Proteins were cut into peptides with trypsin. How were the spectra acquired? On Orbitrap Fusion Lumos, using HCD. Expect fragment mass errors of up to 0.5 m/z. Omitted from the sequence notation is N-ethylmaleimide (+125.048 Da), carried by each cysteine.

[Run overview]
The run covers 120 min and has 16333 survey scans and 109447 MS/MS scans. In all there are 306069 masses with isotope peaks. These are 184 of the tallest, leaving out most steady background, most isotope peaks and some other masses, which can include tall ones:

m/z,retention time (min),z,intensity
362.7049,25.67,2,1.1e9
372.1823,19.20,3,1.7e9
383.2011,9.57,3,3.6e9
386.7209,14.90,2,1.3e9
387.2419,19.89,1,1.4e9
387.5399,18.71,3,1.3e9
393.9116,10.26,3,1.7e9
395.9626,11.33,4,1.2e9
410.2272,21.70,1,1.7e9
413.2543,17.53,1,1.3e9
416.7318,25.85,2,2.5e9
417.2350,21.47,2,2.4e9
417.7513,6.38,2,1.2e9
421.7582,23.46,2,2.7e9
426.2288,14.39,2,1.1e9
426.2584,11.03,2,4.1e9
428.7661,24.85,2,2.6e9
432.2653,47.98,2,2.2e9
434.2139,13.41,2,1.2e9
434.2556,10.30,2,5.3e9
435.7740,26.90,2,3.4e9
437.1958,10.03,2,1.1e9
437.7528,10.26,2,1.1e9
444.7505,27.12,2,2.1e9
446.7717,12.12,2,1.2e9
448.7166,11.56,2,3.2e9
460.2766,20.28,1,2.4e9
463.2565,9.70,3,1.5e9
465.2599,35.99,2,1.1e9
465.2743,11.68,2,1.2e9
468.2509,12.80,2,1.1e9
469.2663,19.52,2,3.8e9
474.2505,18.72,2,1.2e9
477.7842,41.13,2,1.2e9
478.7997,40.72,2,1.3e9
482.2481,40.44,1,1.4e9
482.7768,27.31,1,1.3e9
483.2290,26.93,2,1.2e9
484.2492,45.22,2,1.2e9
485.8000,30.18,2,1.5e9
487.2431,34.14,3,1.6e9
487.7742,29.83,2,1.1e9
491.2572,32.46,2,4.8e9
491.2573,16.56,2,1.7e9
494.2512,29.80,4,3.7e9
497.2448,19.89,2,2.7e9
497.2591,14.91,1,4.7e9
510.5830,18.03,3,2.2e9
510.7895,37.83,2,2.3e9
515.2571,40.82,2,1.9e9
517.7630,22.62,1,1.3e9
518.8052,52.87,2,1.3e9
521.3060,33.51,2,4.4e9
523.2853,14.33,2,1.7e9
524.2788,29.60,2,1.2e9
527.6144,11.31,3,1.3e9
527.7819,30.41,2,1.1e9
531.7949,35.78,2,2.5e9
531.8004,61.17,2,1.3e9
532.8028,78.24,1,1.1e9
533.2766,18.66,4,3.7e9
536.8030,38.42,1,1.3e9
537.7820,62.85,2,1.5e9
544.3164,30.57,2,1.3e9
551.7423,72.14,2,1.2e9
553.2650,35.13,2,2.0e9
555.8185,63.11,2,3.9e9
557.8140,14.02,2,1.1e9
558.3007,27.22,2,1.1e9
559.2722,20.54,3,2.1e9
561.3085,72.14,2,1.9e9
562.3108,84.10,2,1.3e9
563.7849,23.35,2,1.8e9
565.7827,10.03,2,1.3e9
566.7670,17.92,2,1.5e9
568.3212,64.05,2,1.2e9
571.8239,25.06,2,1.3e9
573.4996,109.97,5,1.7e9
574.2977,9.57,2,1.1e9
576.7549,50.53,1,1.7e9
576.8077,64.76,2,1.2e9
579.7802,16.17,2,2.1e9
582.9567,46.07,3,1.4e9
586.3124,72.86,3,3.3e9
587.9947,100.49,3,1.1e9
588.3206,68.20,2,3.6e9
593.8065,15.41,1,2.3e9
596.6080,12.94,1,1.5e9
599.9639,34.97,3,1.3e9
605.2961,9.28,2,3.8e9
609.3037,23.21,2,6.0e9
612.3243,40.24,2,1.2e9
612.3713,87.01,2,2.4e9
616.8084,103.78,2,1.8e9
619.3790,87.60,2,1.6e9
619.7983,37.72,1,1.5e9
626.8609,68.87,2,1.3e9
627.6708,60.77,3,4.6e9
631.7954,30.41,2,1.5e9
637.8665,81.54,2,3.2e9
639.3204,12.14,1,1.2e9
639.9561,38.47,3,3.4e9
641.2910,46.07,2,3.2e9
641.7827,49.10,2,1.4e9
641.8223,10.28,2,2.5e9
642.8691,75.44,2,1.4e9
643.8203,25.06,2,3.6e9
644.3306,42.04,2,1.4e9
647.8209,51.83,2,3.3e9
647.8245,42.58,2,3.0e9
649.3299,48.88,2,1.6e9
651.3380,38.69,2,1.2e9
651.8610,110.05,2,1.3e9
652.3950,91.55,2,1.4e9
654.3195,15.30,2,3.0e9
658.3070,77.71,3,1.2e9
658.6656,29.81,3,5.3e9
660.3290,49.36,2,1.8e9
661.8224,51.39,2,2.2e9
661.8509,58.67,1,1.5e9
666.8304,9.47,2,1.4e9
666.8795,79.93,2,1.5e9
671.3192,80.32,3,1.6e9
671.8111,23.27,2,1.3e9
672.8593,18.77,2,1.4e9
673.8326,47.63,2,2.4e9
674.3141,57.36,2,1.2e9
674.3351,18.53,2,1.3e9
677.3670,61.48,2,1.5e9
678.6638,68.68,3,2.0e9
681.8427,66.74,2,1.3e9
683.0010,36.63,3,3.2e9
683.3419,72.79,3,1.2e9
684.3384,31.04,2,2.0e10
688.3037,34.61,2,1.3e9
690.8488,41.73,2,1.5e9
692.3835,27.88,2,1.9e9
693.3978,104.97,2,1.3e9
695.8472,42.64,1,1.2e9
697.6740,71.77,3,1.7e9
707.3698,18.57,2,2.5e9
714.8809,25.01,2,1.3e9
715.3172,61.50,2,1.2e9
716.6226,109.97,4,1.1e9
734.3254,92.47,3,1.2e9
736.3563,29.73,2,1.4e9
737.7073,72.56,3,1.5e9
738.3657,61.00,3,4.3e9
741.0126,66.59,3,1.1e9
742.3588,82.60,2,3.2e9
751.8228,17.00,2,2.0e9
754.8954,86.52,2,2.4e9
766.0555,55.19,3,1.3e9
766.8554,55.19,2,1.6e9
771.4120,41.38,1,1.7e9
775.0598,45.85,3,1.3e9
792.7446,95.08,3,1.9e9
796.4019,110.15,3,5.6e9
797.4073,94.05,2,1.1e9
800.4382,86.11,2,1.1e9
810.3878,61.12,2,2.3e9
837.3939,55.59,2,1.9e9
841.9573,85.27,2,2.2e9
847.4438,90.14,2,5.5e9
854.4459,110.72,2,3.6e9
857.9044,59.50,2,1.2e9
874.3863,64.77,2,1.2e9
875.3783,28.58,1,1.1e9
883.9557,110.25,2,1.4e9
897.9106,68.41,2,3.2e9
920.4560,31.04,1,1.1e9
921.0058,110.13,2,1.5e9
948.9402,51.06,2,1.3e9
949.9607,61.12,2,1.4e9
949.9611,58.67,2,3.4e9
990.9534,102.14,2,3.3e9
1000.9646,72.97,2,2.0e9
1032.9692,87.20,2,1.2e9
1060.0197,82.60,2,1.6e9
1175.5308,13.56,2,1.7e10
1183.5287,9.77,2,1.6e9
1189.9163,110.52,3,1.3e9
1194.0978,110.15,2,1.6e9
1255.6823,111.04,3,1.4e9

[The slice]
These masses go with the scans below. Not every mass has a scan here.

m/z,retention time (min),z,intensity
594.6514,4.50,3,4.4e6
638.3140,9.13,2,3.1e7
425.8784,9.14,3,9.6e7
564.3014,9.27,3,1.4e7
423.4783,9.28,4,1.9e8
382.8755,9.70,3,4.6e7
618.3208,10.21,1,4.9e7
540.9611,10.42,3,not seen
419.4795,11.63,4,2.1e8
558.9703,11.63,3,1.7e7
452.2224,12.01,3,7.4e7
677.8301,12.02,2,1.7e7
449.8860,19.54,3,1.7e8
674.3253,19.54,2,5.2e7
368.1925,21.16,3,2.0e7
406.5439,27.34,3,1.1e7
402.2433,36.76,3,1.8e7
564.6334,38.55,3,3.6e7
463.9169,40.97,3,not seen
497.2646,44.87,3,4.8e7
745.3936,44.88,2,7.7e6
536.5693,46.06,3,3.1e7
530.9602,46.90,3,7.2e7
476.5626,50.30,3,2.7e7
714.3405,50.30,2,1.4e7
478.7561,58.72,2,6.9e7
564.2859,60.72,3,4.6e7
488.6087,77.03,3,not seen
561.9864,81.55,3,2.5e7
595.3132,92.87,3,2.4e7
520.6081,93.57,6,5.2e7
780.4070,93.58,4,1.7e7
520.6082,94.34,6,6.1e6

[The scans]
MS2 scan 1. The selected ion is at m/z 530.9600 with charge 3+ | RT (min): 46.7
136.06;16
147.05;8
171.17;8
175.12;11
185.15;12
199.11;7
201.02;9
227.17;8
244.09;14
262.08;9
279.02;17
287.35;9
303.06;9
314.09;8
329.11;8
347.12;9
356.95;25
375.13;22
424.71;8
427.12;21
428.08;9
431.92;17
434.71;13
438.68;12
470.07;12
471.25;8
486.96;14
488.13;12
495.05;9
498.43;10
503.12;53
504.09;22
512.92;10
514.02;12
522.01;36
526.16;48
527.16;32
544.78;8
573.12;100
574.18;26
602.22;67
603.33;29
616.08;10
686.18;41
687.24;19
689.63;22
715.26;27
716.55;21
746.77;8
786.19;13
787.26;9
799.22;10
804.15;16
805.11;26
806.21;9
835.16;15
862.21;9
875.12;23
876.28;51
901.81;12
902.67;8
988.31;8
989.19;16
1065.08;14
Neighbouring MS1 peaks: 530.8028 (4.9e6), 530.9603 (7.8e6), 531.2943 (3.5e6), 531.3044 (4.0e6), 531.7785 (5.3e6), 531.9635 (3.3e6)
Proposed sequence: RAQAVYDALVAEGVK via the M+1 peak
Match probability: 99%
Other possibilities: n/a
Assignments:
* 573.12 = y11-H2O^2+
* 602.22 = y6
* 503.12 = y5
* 526.16 = b5
* 603.33 = y6 13C
* 715.26 = y7
* 504.09 = y5 13C
* 427.12 = b4
* 136.06 = imm(Y)
* 786.19 = y8 or b7-H2O
* 303.06 = y3
* 147.05 = y1
* 988.31 = b9

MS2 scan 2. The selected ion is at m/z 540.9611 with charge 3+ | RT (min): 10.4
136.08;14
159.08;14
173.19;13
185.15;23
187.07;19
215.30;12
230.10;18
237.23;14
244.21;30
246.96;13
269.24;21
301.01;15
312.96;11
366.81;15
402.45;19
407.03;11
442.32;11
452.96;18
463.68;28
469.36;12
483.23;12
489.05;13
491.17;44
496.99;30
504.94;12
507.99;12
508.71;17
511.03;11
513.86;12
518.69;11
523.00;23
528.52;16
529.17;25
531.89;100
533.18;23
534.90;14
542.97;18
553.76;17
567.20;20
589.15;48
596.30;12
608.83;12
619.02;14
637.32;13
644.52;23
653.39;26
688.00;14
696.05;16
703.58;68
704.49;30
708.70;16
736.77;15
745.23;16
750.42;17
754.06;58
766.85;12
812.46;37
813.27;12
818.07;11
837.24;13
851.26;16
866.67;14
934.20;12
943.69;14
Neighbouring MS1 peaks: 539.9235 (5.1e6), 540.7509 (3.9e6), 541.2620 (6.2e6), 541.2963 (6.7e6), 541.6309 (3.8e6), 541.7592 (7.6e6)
Proposed sequence: ITTQASTSVIHTHPK
Match probability: 95%
Other possibilities: n/a
Assignments:
* 703.58 = y13^2+ or b7
* 754.06 = y14^2+
* 589.15 = y11^2+
* 244.21 = y2
* 653.39 = y12^2+
* 187.07 = a2
* 553.76 = y10^2+
* 215.30 = b2

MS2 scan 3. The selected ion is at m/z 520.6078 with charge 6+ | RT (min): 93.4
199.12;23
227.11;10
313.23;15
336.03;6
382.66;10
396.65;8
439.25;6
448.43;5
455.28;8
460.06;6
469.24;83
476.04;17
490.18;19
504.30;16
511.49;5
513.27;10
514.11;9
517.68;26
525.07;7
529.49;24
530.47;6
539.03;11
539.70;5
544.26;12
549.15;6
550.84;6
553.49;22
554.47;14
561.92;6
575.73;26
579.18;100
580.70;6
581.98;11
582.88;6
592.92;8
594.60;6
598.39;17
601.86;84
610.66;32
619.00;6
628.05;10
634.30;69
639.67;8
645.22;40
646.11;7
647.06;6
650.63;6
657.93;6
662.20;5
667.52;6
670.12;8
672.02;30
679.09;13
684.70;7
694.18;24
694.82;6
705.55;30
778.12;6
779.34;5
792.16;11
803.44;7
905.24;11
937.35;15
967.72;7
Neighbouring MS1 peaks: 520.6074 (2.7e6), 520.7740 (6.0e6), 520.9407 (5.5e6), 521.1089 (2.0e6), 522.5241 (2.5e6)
Proposed sequence: LLSHCLLVTLASHHPADFTPAVHASLDK
Match probability: 99%
Other possibilities: n/a
Assignments:
* 469.24 = y9^2+
* 634.30 = y18^3+
* 610.66 = y17^3+
* 517.68 = precursor-H2O^6+
* 199.12 = a2
* 553.49 = b9^2+
* 937.35 = y9
* 581.98 = y16^3+
* 227.11 = b2
* 396.65 = b6^2+
* 670.12 = y6
* 967.72 = b17^2+
* 803.44 = y15^2+

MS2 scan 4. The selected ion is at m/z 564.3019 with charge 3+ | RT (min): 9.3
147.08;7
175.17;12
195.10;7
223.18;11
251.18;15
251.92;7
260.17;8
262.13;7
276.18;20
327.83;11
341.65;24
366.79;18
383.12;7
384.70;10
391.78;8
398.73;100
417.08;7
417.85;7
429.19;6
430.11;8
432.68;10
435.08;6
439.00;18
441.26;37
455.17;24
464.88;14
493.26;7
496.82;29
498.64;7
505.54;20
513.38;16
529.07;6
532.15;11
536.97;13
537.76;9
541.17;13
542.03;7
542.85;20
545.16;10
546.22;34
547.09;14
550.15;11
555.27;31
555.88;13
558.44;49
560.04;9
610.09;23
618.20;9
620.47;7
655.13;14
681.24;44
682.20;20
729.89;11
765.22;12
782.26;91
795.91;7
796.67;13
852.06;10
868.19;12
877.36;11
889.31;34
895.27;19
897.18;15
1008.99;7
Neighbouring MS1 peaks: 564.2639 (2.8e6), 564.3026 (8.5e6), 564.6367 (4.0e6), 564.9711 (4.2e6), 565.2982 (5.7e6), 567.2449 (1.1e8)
Proposed sequence: M[Oxidation]RIQHNITALNAHR
Match probability: 99%
Other possibilities: n/a
Assignments:
* 398.73 = b6^2+ or b10^3+
* 782.26 = y7
* 558.44 = precursor-H2O^3+
* 681.24 = y6
* 455.17 = b7^2+
* 610.09 = y5
* 505.54 = b8^2+ or y9^2+
* 895.27 = y8
* 655.13 = b11^2+
* 541.17 = b9^2+
* 175.17 = y1
* 532.15 = b9-H2O^2+
* 545.16 = b4
* 391.78 = y7^2+
* 417.08 = b3

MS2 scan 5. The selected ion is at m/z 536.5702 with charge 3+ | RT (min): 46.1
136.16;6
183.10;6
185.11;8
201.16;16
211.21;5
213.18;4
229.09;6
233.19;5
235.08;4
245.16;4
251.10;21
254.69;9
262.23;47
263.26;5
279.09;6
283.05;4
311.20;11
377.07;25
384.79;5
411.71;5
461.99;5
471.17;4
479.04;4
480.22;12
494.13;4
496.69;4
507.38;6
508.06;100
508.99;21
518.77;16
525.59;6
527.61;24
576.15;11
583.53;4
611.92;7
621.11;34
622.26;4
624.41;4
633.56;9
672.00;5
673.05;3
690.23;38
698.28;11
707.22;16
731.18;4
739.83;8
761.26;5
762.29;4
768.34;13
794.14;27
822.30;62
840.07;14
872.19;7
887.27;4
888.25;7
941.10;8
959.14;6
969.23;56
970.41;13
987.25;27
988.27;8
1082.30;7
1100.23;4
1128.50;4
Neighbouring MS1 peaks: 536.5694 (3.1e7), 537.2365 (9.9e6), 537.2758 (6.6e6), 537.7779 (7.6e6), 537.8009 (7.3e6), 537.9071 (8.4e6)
Proposed sequence: EVGGHGGMDFIMDSR
Match probability: 99%
Other possibilities: n/a
Assignments:
* 508.06 = y4
* 822.30 = b9-H2O
* 969.23 = b10-H2O
* 262.23 = y2
* 690.23 = y13^2+
* 621.11 = y5
* 987.25 = b10
* 377.07 = y3
* 527.61 = y9-NH3^2+ or y9-H2O^2+
* 508.99 = y4 13C
* 707.22 = b8-H2O
* 201.16 = a2
* 840.07 = b9
* 970.41 = b10-H2O 13C
* 768.34 = y6
* 480.22 = b5
* 311.20 = y5^2+
* 576.15 = b7-H2O
* 633.56 = y11^2+
* 254.69 = y4^2+
* 988.27 = b10 13C
* 739.83 = y14^2+
* 229.09 = b2
* 622.26 = y5 13C
* 494.13 = b10^2+
* 1100.23 = b11
* 1128.50 = y10

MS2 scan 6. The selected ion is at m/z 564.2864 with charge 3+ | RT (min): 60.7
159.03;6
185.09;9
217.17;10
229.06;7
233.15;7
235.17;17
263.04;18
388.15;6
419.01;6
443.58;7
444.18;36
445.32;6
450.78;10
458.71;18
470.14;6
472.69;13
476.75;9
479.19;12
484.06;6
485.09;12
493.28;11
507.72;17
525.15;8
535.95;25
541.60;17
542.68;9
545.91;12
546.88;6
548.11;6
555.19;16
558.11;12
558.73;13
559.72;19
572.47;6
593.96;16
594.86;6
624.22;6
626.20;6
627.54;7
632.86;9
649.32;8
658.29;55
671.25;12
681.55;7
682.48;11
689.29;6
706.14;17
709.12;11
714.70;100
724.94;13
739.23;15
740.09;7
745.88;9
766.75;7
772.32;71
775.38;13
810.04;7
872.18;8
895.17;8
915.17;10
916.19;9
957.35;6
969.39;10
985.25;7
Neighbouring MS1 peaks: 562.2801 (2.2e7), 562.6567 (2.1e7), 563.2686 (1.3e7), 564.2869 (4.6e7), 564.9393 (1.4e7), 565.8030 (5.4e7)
Proposed sequence: FDIQRDPLM[Oxidation]DPSLK
Match probability: 99%
Other possibilities: n/a
Assignments:
* 714.70 = y12^2+
* 772.32 = y13^2+
* 658.29 = y11^2+
* 444.18 = y4
* 458.71 = y8^2+
* 263.04 = b2
* 706.14 = y6
* 235.17 = a2
* 775.38 = b6
* 493.28 = b8^2+
* 872.18 = b7
* 624.22 = b10^2+
* 388.15 = b6^2+
* 445.32 = y4 13C
* 689.29 = y6-NH3

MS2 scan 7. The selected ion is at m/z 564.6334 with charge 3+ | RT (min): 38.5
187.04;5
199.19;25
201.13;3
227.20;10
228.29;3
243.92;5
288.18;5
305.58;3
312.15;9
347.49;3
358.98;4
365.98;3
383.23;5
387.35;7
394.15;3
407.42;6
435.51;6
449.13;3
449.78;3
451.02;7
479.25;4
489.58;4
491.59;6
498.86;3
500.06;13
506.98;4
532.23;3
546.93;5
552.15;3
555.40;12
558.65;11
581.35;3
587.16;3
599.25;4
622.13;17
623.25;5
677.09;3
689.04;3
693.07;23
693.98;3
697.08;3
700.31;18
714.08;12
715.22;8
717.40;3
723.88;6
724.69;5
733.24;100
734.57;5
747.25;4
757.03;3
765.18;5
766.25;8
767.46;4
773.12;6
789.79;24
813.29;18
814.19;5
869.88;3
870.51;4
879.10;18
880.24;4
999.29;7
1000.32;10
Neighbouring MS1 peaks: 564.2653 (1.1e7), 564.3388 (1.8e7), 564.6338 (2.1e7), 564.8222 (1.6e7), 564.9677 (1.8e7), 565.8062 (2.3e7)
Proposed sequence: IIARPYVGEAGNFER
Match probability: 99%
Other possibilities: n/a
Assignments:
* 733.24 = y13^2+
* 789.79 = y14^2+
* 693.07 = y6
* 813.29 = b7
* 879.10 = y8
* 622.13 = y5
* 500.06 = b9^2+
* 714.08 = b6
* 558.65 = precursor-H2O^3+
* 227.20 = b2 or b4^2+
* 999.29 = b9
* 451.02 = y3
* 435.51 = b8^2+
* 623.25 = y5 13C
* 814.19 = b7 13C
* 880.24 = y8 13C
* 489.58 = y9^2+
* 693.98 = y6 13C

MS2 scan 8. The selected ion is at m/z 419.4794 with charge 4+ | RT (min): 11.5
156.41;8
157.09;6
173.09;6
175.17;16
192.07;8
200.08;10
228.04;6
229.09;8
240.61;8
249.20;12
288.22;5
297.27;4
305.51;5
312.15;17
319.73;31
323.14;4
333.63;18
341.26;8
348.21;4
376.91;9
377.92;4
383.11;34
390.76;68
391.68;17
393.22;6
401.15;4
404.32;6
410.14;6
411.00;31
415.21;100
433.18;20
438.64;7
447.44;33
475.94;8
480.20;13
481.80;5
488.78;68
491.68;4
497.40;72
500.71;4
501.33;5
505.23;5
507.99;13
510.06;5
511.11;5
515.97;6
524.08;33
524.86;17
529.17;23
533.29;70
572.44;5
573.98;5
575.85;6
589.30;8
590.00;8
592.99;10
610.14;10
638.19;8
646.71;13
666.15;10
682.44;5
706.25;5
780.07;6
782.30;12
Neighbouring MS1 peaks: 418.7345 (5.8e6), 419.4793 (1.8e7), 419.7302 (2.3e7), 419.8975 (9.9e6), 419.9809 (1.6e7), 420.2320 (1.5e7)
Against scan 4, the neutral mass is about 16.00 Da lighter. Recurring here: scan 4's y1, y5 and y7. Shifted by that mass, divided by the ion's charge: that scan's b3 to 401.15, b4 to 529.17, b7^2+ to 447.44, b9^2+ to 533.29, b11^2+ to 646.71.
Proposed sequence: MRIQHNITALNAHR
Match probability: 99%
Other possibilities: n/a
Assignments:
* 415.21 = precursor-H2O^4+
* 497.40 = y4 or b8^2+
* 533.29 = b9^2+
* 390.76 = b6^2+
* 488.78 = b8-H2O^2+
* 383.11 = y3
* 447.44 = b7^2+
* 529.17 = b4
* 333.63 = b5^2+
* 312.15 = y2
* 175.17 = y1
* 480.20 = y4-NH3
* 646.71 = b11^2+
* 782.30 = y7
* 249.20 = y4^2+
* 610.14 = y5
* 666.15 = b5
* 192.07 = y3^2+ or b3-H2O^2+
* 341.26 = y6^2+
* 590.00 = b10^2+
* 505.23 = y9^2+
* 573.98 = y10^2+
* 288.22 = b2
* 682.44 = b12^2+
* 401.15 = b3

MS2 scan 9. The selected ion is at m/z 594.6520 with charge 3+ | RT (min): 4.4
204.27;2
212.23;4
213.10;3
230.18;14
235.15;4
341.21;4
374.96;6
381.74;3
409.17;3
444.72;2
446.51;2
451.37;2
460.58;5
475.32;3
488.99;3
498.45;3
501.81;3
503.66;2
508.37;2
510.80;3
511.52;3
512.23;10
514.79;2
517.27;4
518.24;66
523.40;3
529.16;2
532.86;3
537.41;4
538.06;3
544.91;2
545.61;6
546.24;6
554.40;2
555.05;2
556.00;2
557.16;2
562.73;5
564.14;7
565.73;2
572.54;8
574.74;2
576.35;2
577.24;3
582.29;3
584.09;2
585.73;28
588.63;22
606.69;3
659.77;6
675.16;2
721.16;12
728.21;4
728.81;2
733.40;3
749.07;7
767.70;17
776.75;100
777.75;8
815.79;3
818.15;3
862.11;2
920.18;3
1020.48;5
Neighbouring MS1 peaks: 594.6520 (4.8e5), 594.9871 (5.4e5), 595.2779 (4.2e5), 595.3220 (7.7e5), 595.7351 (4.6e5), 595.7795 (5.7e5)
Proposed sequence: TKPHANIGTIGHVDHGK
Match probability: 99%
Other possibilities: n/a
Assignments:
* 776.75 = y15^2+
* 518.24 = y15^3+ or b5-NH3
* 588.63 = precursor-H2O^3+
* 230.18 = b2
* 721.16 = b14^2+
* 1020.48 = y10
* 341.21 = y3
* 510.80 = y10^2+
* 204.27 = y2

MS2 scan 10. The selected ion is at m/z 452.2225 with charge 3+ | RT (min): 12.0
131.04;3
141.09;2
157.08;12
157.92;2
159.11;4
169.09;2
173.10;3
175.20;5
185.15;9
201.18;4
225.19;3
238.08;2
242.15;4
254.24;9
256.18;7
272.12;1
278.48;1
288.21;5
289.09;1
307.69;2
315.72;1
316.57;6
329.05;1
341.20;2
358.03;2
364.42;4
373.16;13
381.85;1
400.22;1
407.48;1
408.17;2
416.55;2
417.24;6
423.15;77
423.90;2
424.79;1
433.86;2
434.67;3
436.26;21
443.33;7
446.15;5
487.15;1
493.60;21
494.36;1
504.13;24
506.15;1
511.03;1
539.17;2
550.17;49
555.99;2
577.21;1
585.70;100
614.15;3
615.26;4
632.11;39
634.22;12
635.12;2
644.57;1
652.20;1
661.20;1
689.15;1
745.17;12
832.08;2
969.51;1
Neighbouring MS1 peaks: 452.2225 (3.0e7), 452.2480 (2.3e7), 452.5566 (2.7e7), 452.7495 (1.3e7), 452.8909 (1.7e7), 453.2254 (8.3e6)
Proposed sequence: SPALDSCPQRR
Match probability: 98%
Other possibilities: n/a
Assignments:
* 585.70 = y9^2+
* 423.15 = y10^3+
* 550.17 = y8^2+
* 493.60 = y7^2+
* 436.26 = y6^2+
* 157.08 = a2 or y1-H2O
* 634.22 = y10^2+
* 185.15 = b2
* 256.18 = b3
* 175.20 = y1

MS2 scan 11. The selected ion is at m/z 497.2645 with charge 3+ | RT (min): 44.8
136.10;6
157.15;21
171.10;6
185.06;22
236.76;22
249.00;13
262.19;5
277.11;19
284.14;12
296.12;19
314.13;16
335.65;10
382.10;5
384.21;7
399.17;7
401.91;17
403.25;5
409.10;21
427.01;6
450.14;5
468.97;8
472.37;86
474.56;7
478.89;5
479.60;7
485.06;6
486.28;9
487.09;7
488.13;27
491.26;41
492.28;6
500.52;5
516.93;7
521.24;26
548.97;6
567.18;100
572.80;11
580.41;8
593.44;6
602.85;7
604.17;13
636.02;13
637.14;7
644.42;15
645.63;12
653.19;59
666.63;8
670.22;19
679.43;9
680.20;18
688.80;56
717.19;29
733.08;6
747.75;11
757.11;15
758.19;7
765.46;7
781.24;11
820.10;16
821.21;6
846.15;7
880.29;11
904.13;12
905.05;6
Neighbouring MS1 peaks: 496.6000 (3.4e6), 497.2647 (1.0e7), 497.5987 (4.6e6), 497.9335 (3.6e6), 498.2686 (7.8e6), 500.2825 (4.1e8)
Proposed sequence: LATYHFSPTPLSR
Match probability: 99%
Other possibilities: n/a
Assignments:
* 472.37 = y4
* 653.19 = y11^2+
* 688.80 = y12^2+
* 491.26 = precursor-H2O^3+
* 521.24 = y9^2+
* 236.76 = y4^2+
* 185.06 = b2
* 670.22 = y6
* 820.10 = b7
* 757.11 = y7
* 644.42 = y11-H2O^2+
* 335.65 = y6^2+
* 602.85 = y10^2+
* 758.19 = y7 13C
* 821.21 = b7 13C
* 733.08 = b6
* 136.10 = imm(Y)
* 262.19 = y2

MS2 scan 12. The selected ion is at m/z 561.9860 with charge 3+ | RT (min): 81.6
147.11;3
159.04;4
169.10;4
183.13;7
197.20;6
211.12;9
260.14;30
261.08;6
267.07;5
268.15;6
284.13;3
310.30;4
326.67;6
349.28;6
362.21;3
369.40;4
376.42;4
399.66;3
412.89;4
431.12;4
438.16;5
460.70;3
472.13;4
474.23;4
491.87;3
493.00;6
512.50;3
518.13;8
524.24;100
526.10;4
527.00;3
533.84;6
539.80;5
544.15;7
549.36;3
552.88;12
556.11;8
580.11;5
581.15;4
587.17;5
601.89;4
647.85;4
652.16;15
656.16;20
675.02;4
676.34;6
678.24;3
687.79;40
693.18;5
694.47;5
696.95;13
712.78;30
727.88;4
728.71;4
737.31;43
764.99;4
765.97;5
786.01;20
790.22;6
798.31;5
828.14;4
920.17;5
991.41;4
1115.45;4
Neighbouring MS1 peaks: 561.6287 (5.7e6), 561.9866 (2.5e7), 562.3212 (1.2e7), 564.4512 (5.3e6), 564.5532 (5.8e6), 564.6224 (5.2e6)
Proposed sequence: LPVATAFWTPKPDLK
Match probability: 99%
Other possibilities: n/a
Assignments:
* 524.24 = y14^3+
* 737.31 = y13^2+
* 687.79 = y12^2+
* 260.14 = y2
* 712.78 = b13^2+
* 786.01 = y14^2+
* 652.16 = y11^2+
* 696.95 = y6
* 552.88 = b6
* 211.12 = b2
* 518.13 = y14-H2O^3+
* 798.31 = y7
* 472.13 = y4
* 399.66 = y7^2+

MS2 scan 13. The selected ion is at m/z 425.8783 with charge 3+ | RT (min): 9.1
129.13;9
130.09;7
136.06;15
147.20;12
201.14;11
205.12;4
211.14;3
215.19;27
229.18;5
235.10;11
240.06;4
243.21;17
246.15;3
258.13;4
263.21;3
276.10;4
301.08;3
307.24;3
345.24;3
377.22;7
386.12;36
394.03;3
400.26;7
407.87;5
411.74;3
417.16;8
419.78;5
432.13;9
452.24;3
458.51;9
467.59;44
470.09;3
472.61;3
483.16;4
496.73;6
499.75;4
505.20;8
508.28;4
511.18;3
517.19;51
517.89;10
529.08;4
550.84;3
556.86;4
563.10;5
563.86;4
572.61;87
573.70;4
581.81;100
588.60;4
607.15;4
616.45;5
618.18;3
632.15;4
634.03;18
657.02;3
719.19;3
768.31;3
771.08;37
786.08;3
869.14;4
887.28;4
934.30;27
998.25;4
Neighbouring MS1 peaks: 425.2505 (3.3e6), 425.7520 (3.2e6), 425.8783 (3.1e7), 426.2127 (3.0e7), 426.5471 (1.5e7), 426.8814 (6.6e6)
Proposed sequence: IEVYHEQTEK
Match probability: 99%
Other possibilities: n/a
Assignments:
* 581.81 = y9^2+
* 517.19 = y8^2+
* 467.59 = y7^2+
* 771.08 = y6 or b6
* 386.12 = y6^2+ or b6^2+
* 215.19 = a2
* 934.30 = y7
* 634.03 = y5
* 243.21 = b2
* 136.06 = imm(Y)
* 147.20 = y1
* 129.13 = y1-H2O
* 458.51 = y7-H2O^2+
* 276.10 = y2

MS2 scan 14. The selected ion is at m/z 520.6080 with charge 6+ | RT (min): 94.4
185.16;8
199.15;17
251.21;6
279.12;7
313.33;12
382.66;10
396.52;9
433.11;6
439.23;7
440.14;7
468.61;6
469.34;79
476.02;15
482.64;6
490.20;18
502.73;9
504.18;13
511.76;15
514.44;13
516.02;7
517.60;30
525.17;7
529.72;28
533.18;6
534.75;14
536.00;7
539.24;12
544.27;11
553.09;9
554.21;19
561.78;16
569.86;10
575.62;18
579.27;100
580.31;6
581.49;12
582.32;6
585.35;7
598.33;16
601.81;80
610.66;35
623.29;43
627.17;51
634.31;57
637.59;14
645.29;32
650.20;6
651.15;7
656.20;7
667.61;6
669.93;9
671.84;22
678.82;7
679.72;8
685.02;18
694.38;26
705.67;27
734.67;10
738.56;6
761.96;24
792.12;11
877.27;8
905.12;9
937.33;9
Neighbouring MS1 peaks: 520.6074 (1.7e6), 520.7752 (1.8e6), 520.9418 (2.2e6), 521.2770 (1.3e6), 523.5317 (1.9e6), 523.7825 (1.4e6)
Same precursor as scan 3. The peaks in common include scan 3's y9, y9^2+, y17^3+ and y18^3+.
Proposed sequence: LLSHCLLVTLASHHPADFTPAVHASLDK
Match probability: 99%
Other possibilities: n/a
Assignments:
* 469.34 = y9^2+
* 634.31 = y18^3+
* 610.66 = y17^3+
* 645.29 = b11^2+ or b17^3+
* 517.60 = precursor-H2O^6+
* 199.15 = a2
* 502.73 = b8^2+
* 937.33 = y9
* 533.18 = y5

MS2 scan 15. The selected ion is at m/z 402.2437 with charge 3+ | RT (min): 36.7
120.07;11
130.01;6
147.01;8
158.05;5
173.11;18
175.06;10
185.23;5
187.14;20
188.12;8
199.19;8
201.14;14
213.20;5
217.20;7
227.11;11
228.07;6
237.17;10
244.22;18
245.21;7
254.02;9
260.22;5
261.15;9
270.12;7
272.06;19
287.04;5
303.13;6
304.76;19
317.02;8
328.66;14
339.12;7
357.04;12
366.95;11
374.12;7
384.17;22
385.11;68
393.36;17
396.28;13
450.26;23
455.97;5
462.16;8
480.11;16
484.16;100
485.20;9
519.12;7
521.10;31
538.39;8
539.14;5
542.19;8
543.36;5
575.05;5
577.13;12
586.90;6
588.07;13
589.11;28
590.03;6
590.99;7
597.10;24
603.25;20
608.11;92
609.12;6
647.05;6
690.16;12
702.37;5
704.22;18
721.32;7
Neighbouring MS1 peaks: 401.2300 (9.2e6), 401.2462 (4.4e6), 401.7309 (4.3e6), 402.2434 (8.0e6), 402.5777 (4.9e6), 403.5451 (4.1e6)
Proposed sequence: RLDVLSAFRK
Match probability: 95%
Other possibilities: n/a
Assignments:
* 484.16 = b4
* 608.11 = y5
* 385.11 = b3
* 521.10 = y4
* 597.10 = b5
* 450.26 = y3
* 304.76 = y5^2+
* 396.28 = precursor-H2O^3+
* 357.04 = a3
* 120.07 = imm(F)
* 261.15 = y4^2+
* 485.20 = b4 13C
* 147.01 = y1
* 270.12 = b2
* 721.32 = y6
* 609.12 = y5 13C
* 303.13 = y2

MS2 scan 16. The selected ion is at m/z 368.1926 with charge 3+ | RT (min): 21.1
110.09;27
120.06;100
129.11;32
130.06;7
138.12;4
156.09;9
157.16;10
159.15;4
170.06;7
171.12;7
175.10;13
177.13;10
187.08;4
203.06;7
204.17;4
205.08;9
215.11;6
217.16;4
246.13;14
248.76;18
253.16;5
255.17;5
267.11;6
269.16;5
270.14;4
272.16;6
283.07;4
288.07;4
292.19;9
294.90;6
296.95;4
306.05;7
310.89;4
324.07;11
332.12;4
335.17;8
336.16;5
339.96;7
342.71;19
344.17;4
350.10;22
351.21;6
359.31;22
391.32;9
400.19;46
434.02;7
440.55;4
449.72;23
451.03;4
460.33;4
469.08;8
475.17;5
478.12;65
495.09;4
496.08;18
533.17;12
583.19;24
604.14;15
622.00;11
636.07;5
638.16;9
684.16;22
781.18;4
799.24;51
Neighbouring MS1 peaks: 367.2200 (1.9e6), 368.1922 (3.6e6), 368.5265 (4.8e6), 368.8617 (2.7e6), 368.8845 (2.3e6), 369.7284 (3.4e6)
Proposed sequence: FGVDTSHIAR
Match probability: 99%
Other possibilities: n/a
Assignments:
* 120.06 = imm(F)
* 478.12 = y9^2+ or y4-H2O
* 799.24 = y7
* 400.19 = y7^2+
* 110.09 = imm(H)
* 583.19 = y5
* 449.72 = y8^2+
* 684.16 = y6
* 359.31 = y3
* 342.71 = y6^2+
* 496.08 = y4
* 248.76 = y4^2+
* 246.13 = y2
* 175.10 = y1
* 177.13 = a2
* 157.16 = y1-H2O
* 205.08 = b2
* 292.19 = y5^2+
* 187.08 = b2-H2O

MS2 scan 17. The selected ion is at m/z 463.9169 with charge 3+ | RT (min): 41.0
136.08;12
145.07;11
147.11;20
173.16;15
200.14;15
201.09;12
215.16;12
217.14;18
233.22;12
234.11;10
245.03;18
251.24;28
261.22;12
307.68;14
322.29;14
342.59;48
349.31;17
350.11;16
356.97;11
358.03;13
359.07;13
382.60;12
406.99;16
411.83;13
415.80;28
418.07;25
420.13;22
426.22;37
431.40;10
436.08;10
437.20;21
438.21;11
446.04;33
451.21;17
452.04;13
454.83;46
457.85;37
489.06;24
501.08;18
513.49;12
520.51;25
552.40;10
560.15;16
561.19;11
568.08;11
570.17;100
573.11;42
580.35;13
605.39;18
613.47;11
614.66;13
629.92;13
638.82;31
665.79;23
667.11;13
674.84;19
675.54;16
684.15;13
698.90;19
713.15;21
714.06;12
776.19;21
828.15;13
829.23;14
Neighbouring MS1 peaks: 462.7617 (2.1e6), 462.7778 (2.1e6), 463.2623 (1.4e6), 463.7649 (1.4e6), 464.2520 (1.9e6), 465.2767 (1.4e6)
Proposed sequence: LHLHLTDAAGWR
Match probability: 99%
Other possibilities: n/a
Assignments:
* 570.17 = y10^2+
* 342.59 = y9^3+
* 426.22 = y11^3+
* 457.85 = precursor-H2O^3+
* 638.82 = y11^2+
* 415.80 = b7^2+
* 251.24 = b4^2+
* 418.07 = y3
* 489.06 = y4
* 776.19 = y7
* 501.08 = b4
* 451.21 = b8^2+
* 560.15 = y5
* 307.68 = b5^2+
* 358.03 = b6^2+

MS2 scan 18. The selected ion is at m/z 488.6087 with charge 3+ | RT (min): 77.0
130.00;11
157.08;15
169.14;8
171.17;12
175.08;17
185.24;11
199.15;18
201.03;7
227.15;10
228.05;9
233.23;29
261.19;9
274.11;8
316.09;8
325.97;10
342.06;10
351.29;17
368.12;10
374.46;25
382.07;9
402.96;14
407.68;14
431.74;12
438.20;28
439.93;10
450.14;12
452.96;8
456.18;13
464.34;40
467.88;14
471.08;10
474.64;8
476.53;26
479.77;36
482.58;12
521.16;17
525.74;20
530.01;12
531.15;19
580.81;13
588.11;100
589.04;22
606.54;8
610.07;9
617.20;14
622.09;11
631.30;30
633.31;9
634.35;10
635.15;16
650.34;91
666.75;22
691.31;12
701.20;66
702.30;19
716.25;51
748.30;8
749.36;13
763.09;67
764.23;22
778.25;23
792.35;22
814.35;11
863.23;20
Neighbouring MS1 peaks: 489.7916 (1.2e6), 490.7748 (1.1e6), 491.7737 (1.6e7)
Proposed sequence: HNLVWILGQEVR
Match probability: 99%
Other possibilities: n/a
Assignments:
* 588.11 = y5
* 650.34 = b5
* 763.09 = b6
* 701.20 = y6
* 464.34 = b4
* 764.23 = b6 13C
* 589.04 = y5 13C
* 531.15 = y4
* 702.30 = y6 13C
* 175.08 = y1
* 351.29 = y6^2+
* 407.68 = y7^2+
* 402.96 = y3
* 814.35 = y7
* 382.07 = b6^2+
* 274.11 = y2

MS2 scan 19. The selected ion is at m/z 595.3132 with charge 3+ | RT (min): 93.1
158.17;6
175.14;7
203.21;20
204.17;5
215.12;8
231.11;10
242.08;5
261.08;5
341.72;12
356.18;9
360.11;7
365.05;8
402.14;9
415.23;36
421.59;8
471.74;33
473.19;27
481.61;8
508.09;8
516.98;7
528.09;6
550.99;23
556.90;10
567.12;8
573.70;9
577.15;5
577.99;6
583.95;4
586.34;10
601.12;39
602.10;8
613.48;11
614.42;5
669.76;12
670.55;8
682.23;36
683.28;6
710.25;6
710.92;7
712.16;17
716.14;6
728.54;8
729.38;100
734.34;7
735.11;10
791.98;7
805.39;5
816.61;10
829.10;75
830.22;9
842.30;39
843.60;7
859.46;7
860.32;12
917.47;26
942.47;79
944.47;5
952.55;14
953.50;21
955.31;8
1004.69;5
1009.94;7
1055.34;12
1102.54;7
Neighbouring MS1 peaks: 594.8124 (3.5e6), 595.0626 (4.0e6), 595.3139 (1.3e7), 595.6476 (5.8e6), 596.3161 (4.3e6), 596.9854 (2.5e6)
Proposed sequence: HDANIMFLIQQANIR
Match probability: 99%
Other possibilities: n/a
Assignments:
* 729.38 = y6
* 942.47 = b8
* 829.10 = b7
* 842.30 = y7
* 601.12 = y5
* 415.23 = b7^2+
* 682.23 = b6
* 471.74 = b8^2+
* 473.19 = y4
* 550.99 = b5
* 712.16 = y6-NH3
* 341.72 = b6^2+
* 1055.34 = b9
* 830.22 = b7 13C
* 402.14 = y3
* 365.05 = y6^2+
* 421.59 = y7^2+
* 602.10 = y5 13C
* 955.31 = y8
* 1102.54 = y9
* 175.14 = y1
* 683.28 = b6 13C
* 528.09 = b9^2+
* 805.39 = b14^2+

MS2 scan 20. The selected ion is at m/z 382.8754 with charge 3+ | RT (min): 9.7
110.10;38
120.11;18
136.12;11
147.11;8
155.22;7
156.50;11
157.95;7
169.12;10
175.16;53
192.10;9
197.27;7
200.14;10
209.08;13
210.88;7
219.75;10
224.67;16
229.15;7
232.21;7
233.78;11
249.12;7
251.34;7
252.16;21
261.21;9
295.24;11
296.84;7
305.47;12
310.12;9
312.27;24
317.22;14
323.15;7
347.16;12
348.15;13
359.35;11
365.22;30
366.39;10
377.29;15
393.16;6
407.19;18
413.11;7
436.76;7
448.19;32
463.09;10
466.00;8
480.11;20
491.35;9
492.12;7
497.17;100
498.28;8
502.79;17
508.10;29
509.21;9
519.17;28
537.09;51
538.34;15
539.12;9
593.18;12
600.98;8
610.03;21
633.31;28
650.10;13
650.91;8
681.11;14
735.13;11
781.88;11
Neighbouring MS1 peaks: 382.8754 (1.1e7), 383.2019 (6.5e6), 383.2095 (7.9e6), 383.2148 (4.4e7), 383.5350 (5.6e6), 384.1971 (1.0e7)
Compared with scan 8, this peptide measures about 528.28 Da lighter. The peaks in common include scan 8's y1, y2 and y4^2+.
Proposed sequence: HNITALNAHR
Match probability: 99%
Other possibilities: n/a
Assignments:
* 497.17 = y4
* 175.16 = y1
* 537.09 = b5
* 110.10 = imm(H)
* 448.19 = y8^2+
* 365.22 = b3 or y3-H2O
* 312.27 = y2
* 252.16 = b2
* 480.11 = y4-NH3
* 681.11 = y6
* 348.15 = b3-NH3
* 650.10 = b6
* 305.47 = y5^2+
* 347.16 = b3-H2O
* 233.78 = b4^2+
* 192.10 = y3^2+
* 498.28 = y4 13C
* 466.00 = b4
* 157.95 = y1-NH3
* 249.12 = y4^2+

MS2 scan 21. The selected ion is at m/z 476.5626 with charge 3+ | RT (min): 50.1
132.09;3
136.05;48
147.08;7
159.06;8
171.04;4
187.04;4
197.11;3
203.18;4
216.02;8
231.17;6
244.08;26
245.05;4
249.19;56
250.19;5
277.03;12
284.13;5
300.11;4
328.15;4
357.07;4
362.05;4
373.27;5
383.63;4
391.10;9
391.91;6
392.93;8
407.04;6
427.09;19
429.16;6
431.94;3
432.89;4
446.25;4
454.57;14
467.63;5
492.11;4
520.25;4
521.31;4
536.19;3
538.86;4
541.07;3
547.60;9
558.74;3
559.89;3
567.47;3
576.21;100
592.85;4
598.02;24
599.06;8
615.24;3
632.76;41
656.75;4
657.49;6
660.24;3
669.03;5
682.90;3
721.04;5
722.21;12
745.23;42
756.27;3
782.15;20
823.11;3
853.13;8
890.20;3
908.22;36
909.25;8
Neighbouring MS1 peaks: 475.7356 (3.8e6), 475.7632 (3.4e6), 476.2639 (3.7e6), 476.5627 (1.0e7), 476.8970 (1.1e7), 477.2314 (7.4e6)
Proposed sequence: YLGWYFGQEHK
Match probability: 99%
Other possibilities: n/a
Assignments:
* 576.21 = y9^2+
* 249.19 = a2 or y6^3+
* 136.05 = imm(Y)
* 745.23 = y6
* 632.76 = y10^2+
* 908.22 = y7
* 598.02 = y5
* 454.57 = y7^2+
* 277.03 = b2
* 547.60 = y8^2+
* 909.25 = y7 13C
* 599.06 = y5 13C
* 159.06 = imm(W)
* 147.08 = y1
* 284.13 = y2
* 373.27 = y6^2+
* 520.25 = b4
* 541.07 = y4

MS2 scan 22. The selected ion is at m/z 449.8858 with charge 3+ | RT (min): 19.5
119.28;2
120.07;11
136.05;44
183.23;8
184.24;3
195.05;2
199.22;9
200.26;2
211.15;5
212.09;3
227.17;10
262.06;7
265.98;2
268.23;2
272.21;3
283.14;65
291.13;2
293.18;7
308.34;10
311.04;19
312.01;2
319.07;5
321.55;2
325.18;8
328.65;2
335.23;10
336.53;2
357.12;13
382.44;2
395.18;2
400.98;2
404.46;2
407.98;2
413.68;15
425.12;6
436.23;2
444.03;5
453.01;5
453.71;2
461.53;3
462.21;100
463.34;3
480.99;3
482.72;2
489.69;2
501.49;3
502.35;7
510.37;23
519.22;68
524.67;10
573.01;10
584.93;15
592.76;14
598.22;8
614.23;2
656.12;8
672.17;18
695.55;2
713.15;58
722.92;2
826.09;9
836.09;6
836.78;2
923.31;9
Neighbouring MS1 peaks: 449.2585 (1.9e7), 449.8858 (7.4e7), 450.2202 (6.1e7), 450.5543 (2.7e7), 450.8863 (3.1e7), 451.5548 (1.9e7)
Proposed sequence: YFNPIGAHESGR
Match probability: 99%
Other possibilities: n/a
Assignments:
* 462.21 = y9^2+
* 519.22 = y10^2+
* 283.14 = a2
* 713.15 = y7
* 136.05 = imm(Y)
* 311.04 = b2
* 413.68 = y8^2+
* 592.76 = y11^2+
* 357.12 = y7^2+
* 120.07 = imm(F)
* 308.34 = y9^3+
* 923.31 = y9
* 656.12 = y6
* 293.18 = y5^2+
* 425.12 = b3
* 319.07 = y3

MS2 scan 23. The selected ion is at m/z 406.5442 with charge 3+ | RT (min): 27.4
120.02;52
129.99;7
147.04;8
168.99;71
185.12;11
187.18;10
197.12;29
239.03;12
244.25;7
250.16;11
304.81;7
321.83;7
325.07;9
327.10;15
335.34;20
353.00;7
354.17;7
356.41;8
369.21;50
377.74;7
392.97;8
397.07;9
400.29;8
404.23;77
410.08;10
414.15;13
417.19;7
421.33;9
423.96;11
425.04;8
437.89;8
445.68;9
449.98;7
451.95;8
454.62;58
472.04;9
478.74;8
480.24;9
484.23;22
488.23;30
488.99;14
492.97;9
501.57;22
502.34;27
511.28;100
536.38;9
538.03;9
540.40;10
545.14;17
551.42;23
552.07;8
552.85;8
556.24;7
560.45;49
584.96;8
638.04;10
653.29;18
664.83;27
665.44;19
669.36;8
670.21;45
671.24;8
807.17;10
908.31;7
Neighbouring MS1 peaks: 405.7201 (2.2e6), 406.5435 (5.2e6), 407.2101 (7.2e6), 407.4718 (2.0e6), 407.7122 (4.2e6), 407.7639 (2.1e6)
Proposed sequence: PVITHWDHGR
Match probability: 99%
Other possibilities: n/a
Assignments:
* 511.28 = y8^2+
* 404.23 = y6^2+
* 168.99 = a2
* 454.62 = y7^2+
* 369.21 = y3
* 560.45 = y9^2+
* 670.21 = y5
* 197.12 = b2
* 484.23 = y4
* 185.12 = y3^2+
* 807.17 = y6
* 671.24 = y5 13C
* 908.31 = y7

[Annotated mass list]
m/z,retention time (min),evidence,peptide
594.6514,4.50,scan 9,TKPHANIGTIGHVDHGK
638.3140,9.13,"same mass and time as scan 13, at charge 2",IEVYHEQTEK
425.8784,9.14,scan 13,IEVYHEQTEK
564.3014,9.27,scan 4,M[Oxidation]RIQHNITALNAHR
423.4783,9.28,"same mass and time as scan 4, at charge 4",M[Oxidation]RIQHNITALNAHR
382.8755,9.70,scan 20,HNITALNAHR
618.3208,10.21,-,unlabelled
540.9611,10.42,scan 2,ITTQASTSVIHTHPK
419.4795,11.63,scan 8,MRIQHNITALNAHR
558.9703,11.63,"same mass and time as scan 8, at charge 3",MRIQHNITALNAHR
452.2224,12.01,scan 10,SPALDSCPQRR
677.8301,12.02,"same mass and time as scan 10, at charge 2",SPALDSCPQRR
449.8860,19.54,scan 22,YFNPIGAHESGR
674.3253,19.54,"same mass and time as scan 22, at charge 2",YFNPIGAHESGR
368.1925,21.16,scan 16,FGVDTSHIAR
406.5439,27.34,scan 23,PVITHWDHGR
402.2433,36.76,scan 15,RLDVLSAFRK
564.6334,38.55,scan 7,IIARPYVGEAGNFER
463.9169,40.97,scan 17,LHLHLTDAAGWR
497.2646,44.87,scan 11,LATYHFSPTPLSR
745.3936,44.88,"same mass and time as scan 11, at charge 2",LATYHFSPTPLSR
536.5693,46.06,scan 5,EVGGHGGMDFIMDSR
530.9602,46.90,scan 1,RAQAVYDALVAEGVK via the M+1 peak
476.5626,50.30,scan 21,YLGWYFGQEHK
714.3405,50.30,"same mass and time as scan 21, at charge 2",YLGWYFGQEHK
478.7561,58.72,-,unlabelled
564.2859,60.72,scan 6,FDIQRDPLM[Oxidation]DPSLK
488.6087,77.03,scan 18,HNLVWILGQEVR
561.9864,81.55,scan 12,LPVATAFWTPKPDLK
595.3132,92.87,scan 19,HDANIMFLIQQANIR
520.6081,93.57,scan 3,LLSHCLLVTLASHHPADFTPAVHASLDK
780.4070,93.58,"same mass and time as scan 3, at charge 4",LLSHCLLVTLASHHPADFTPAVHASLDK
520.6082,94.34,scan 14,LLSHCLLVTLASHHPADFTPAVHASLDK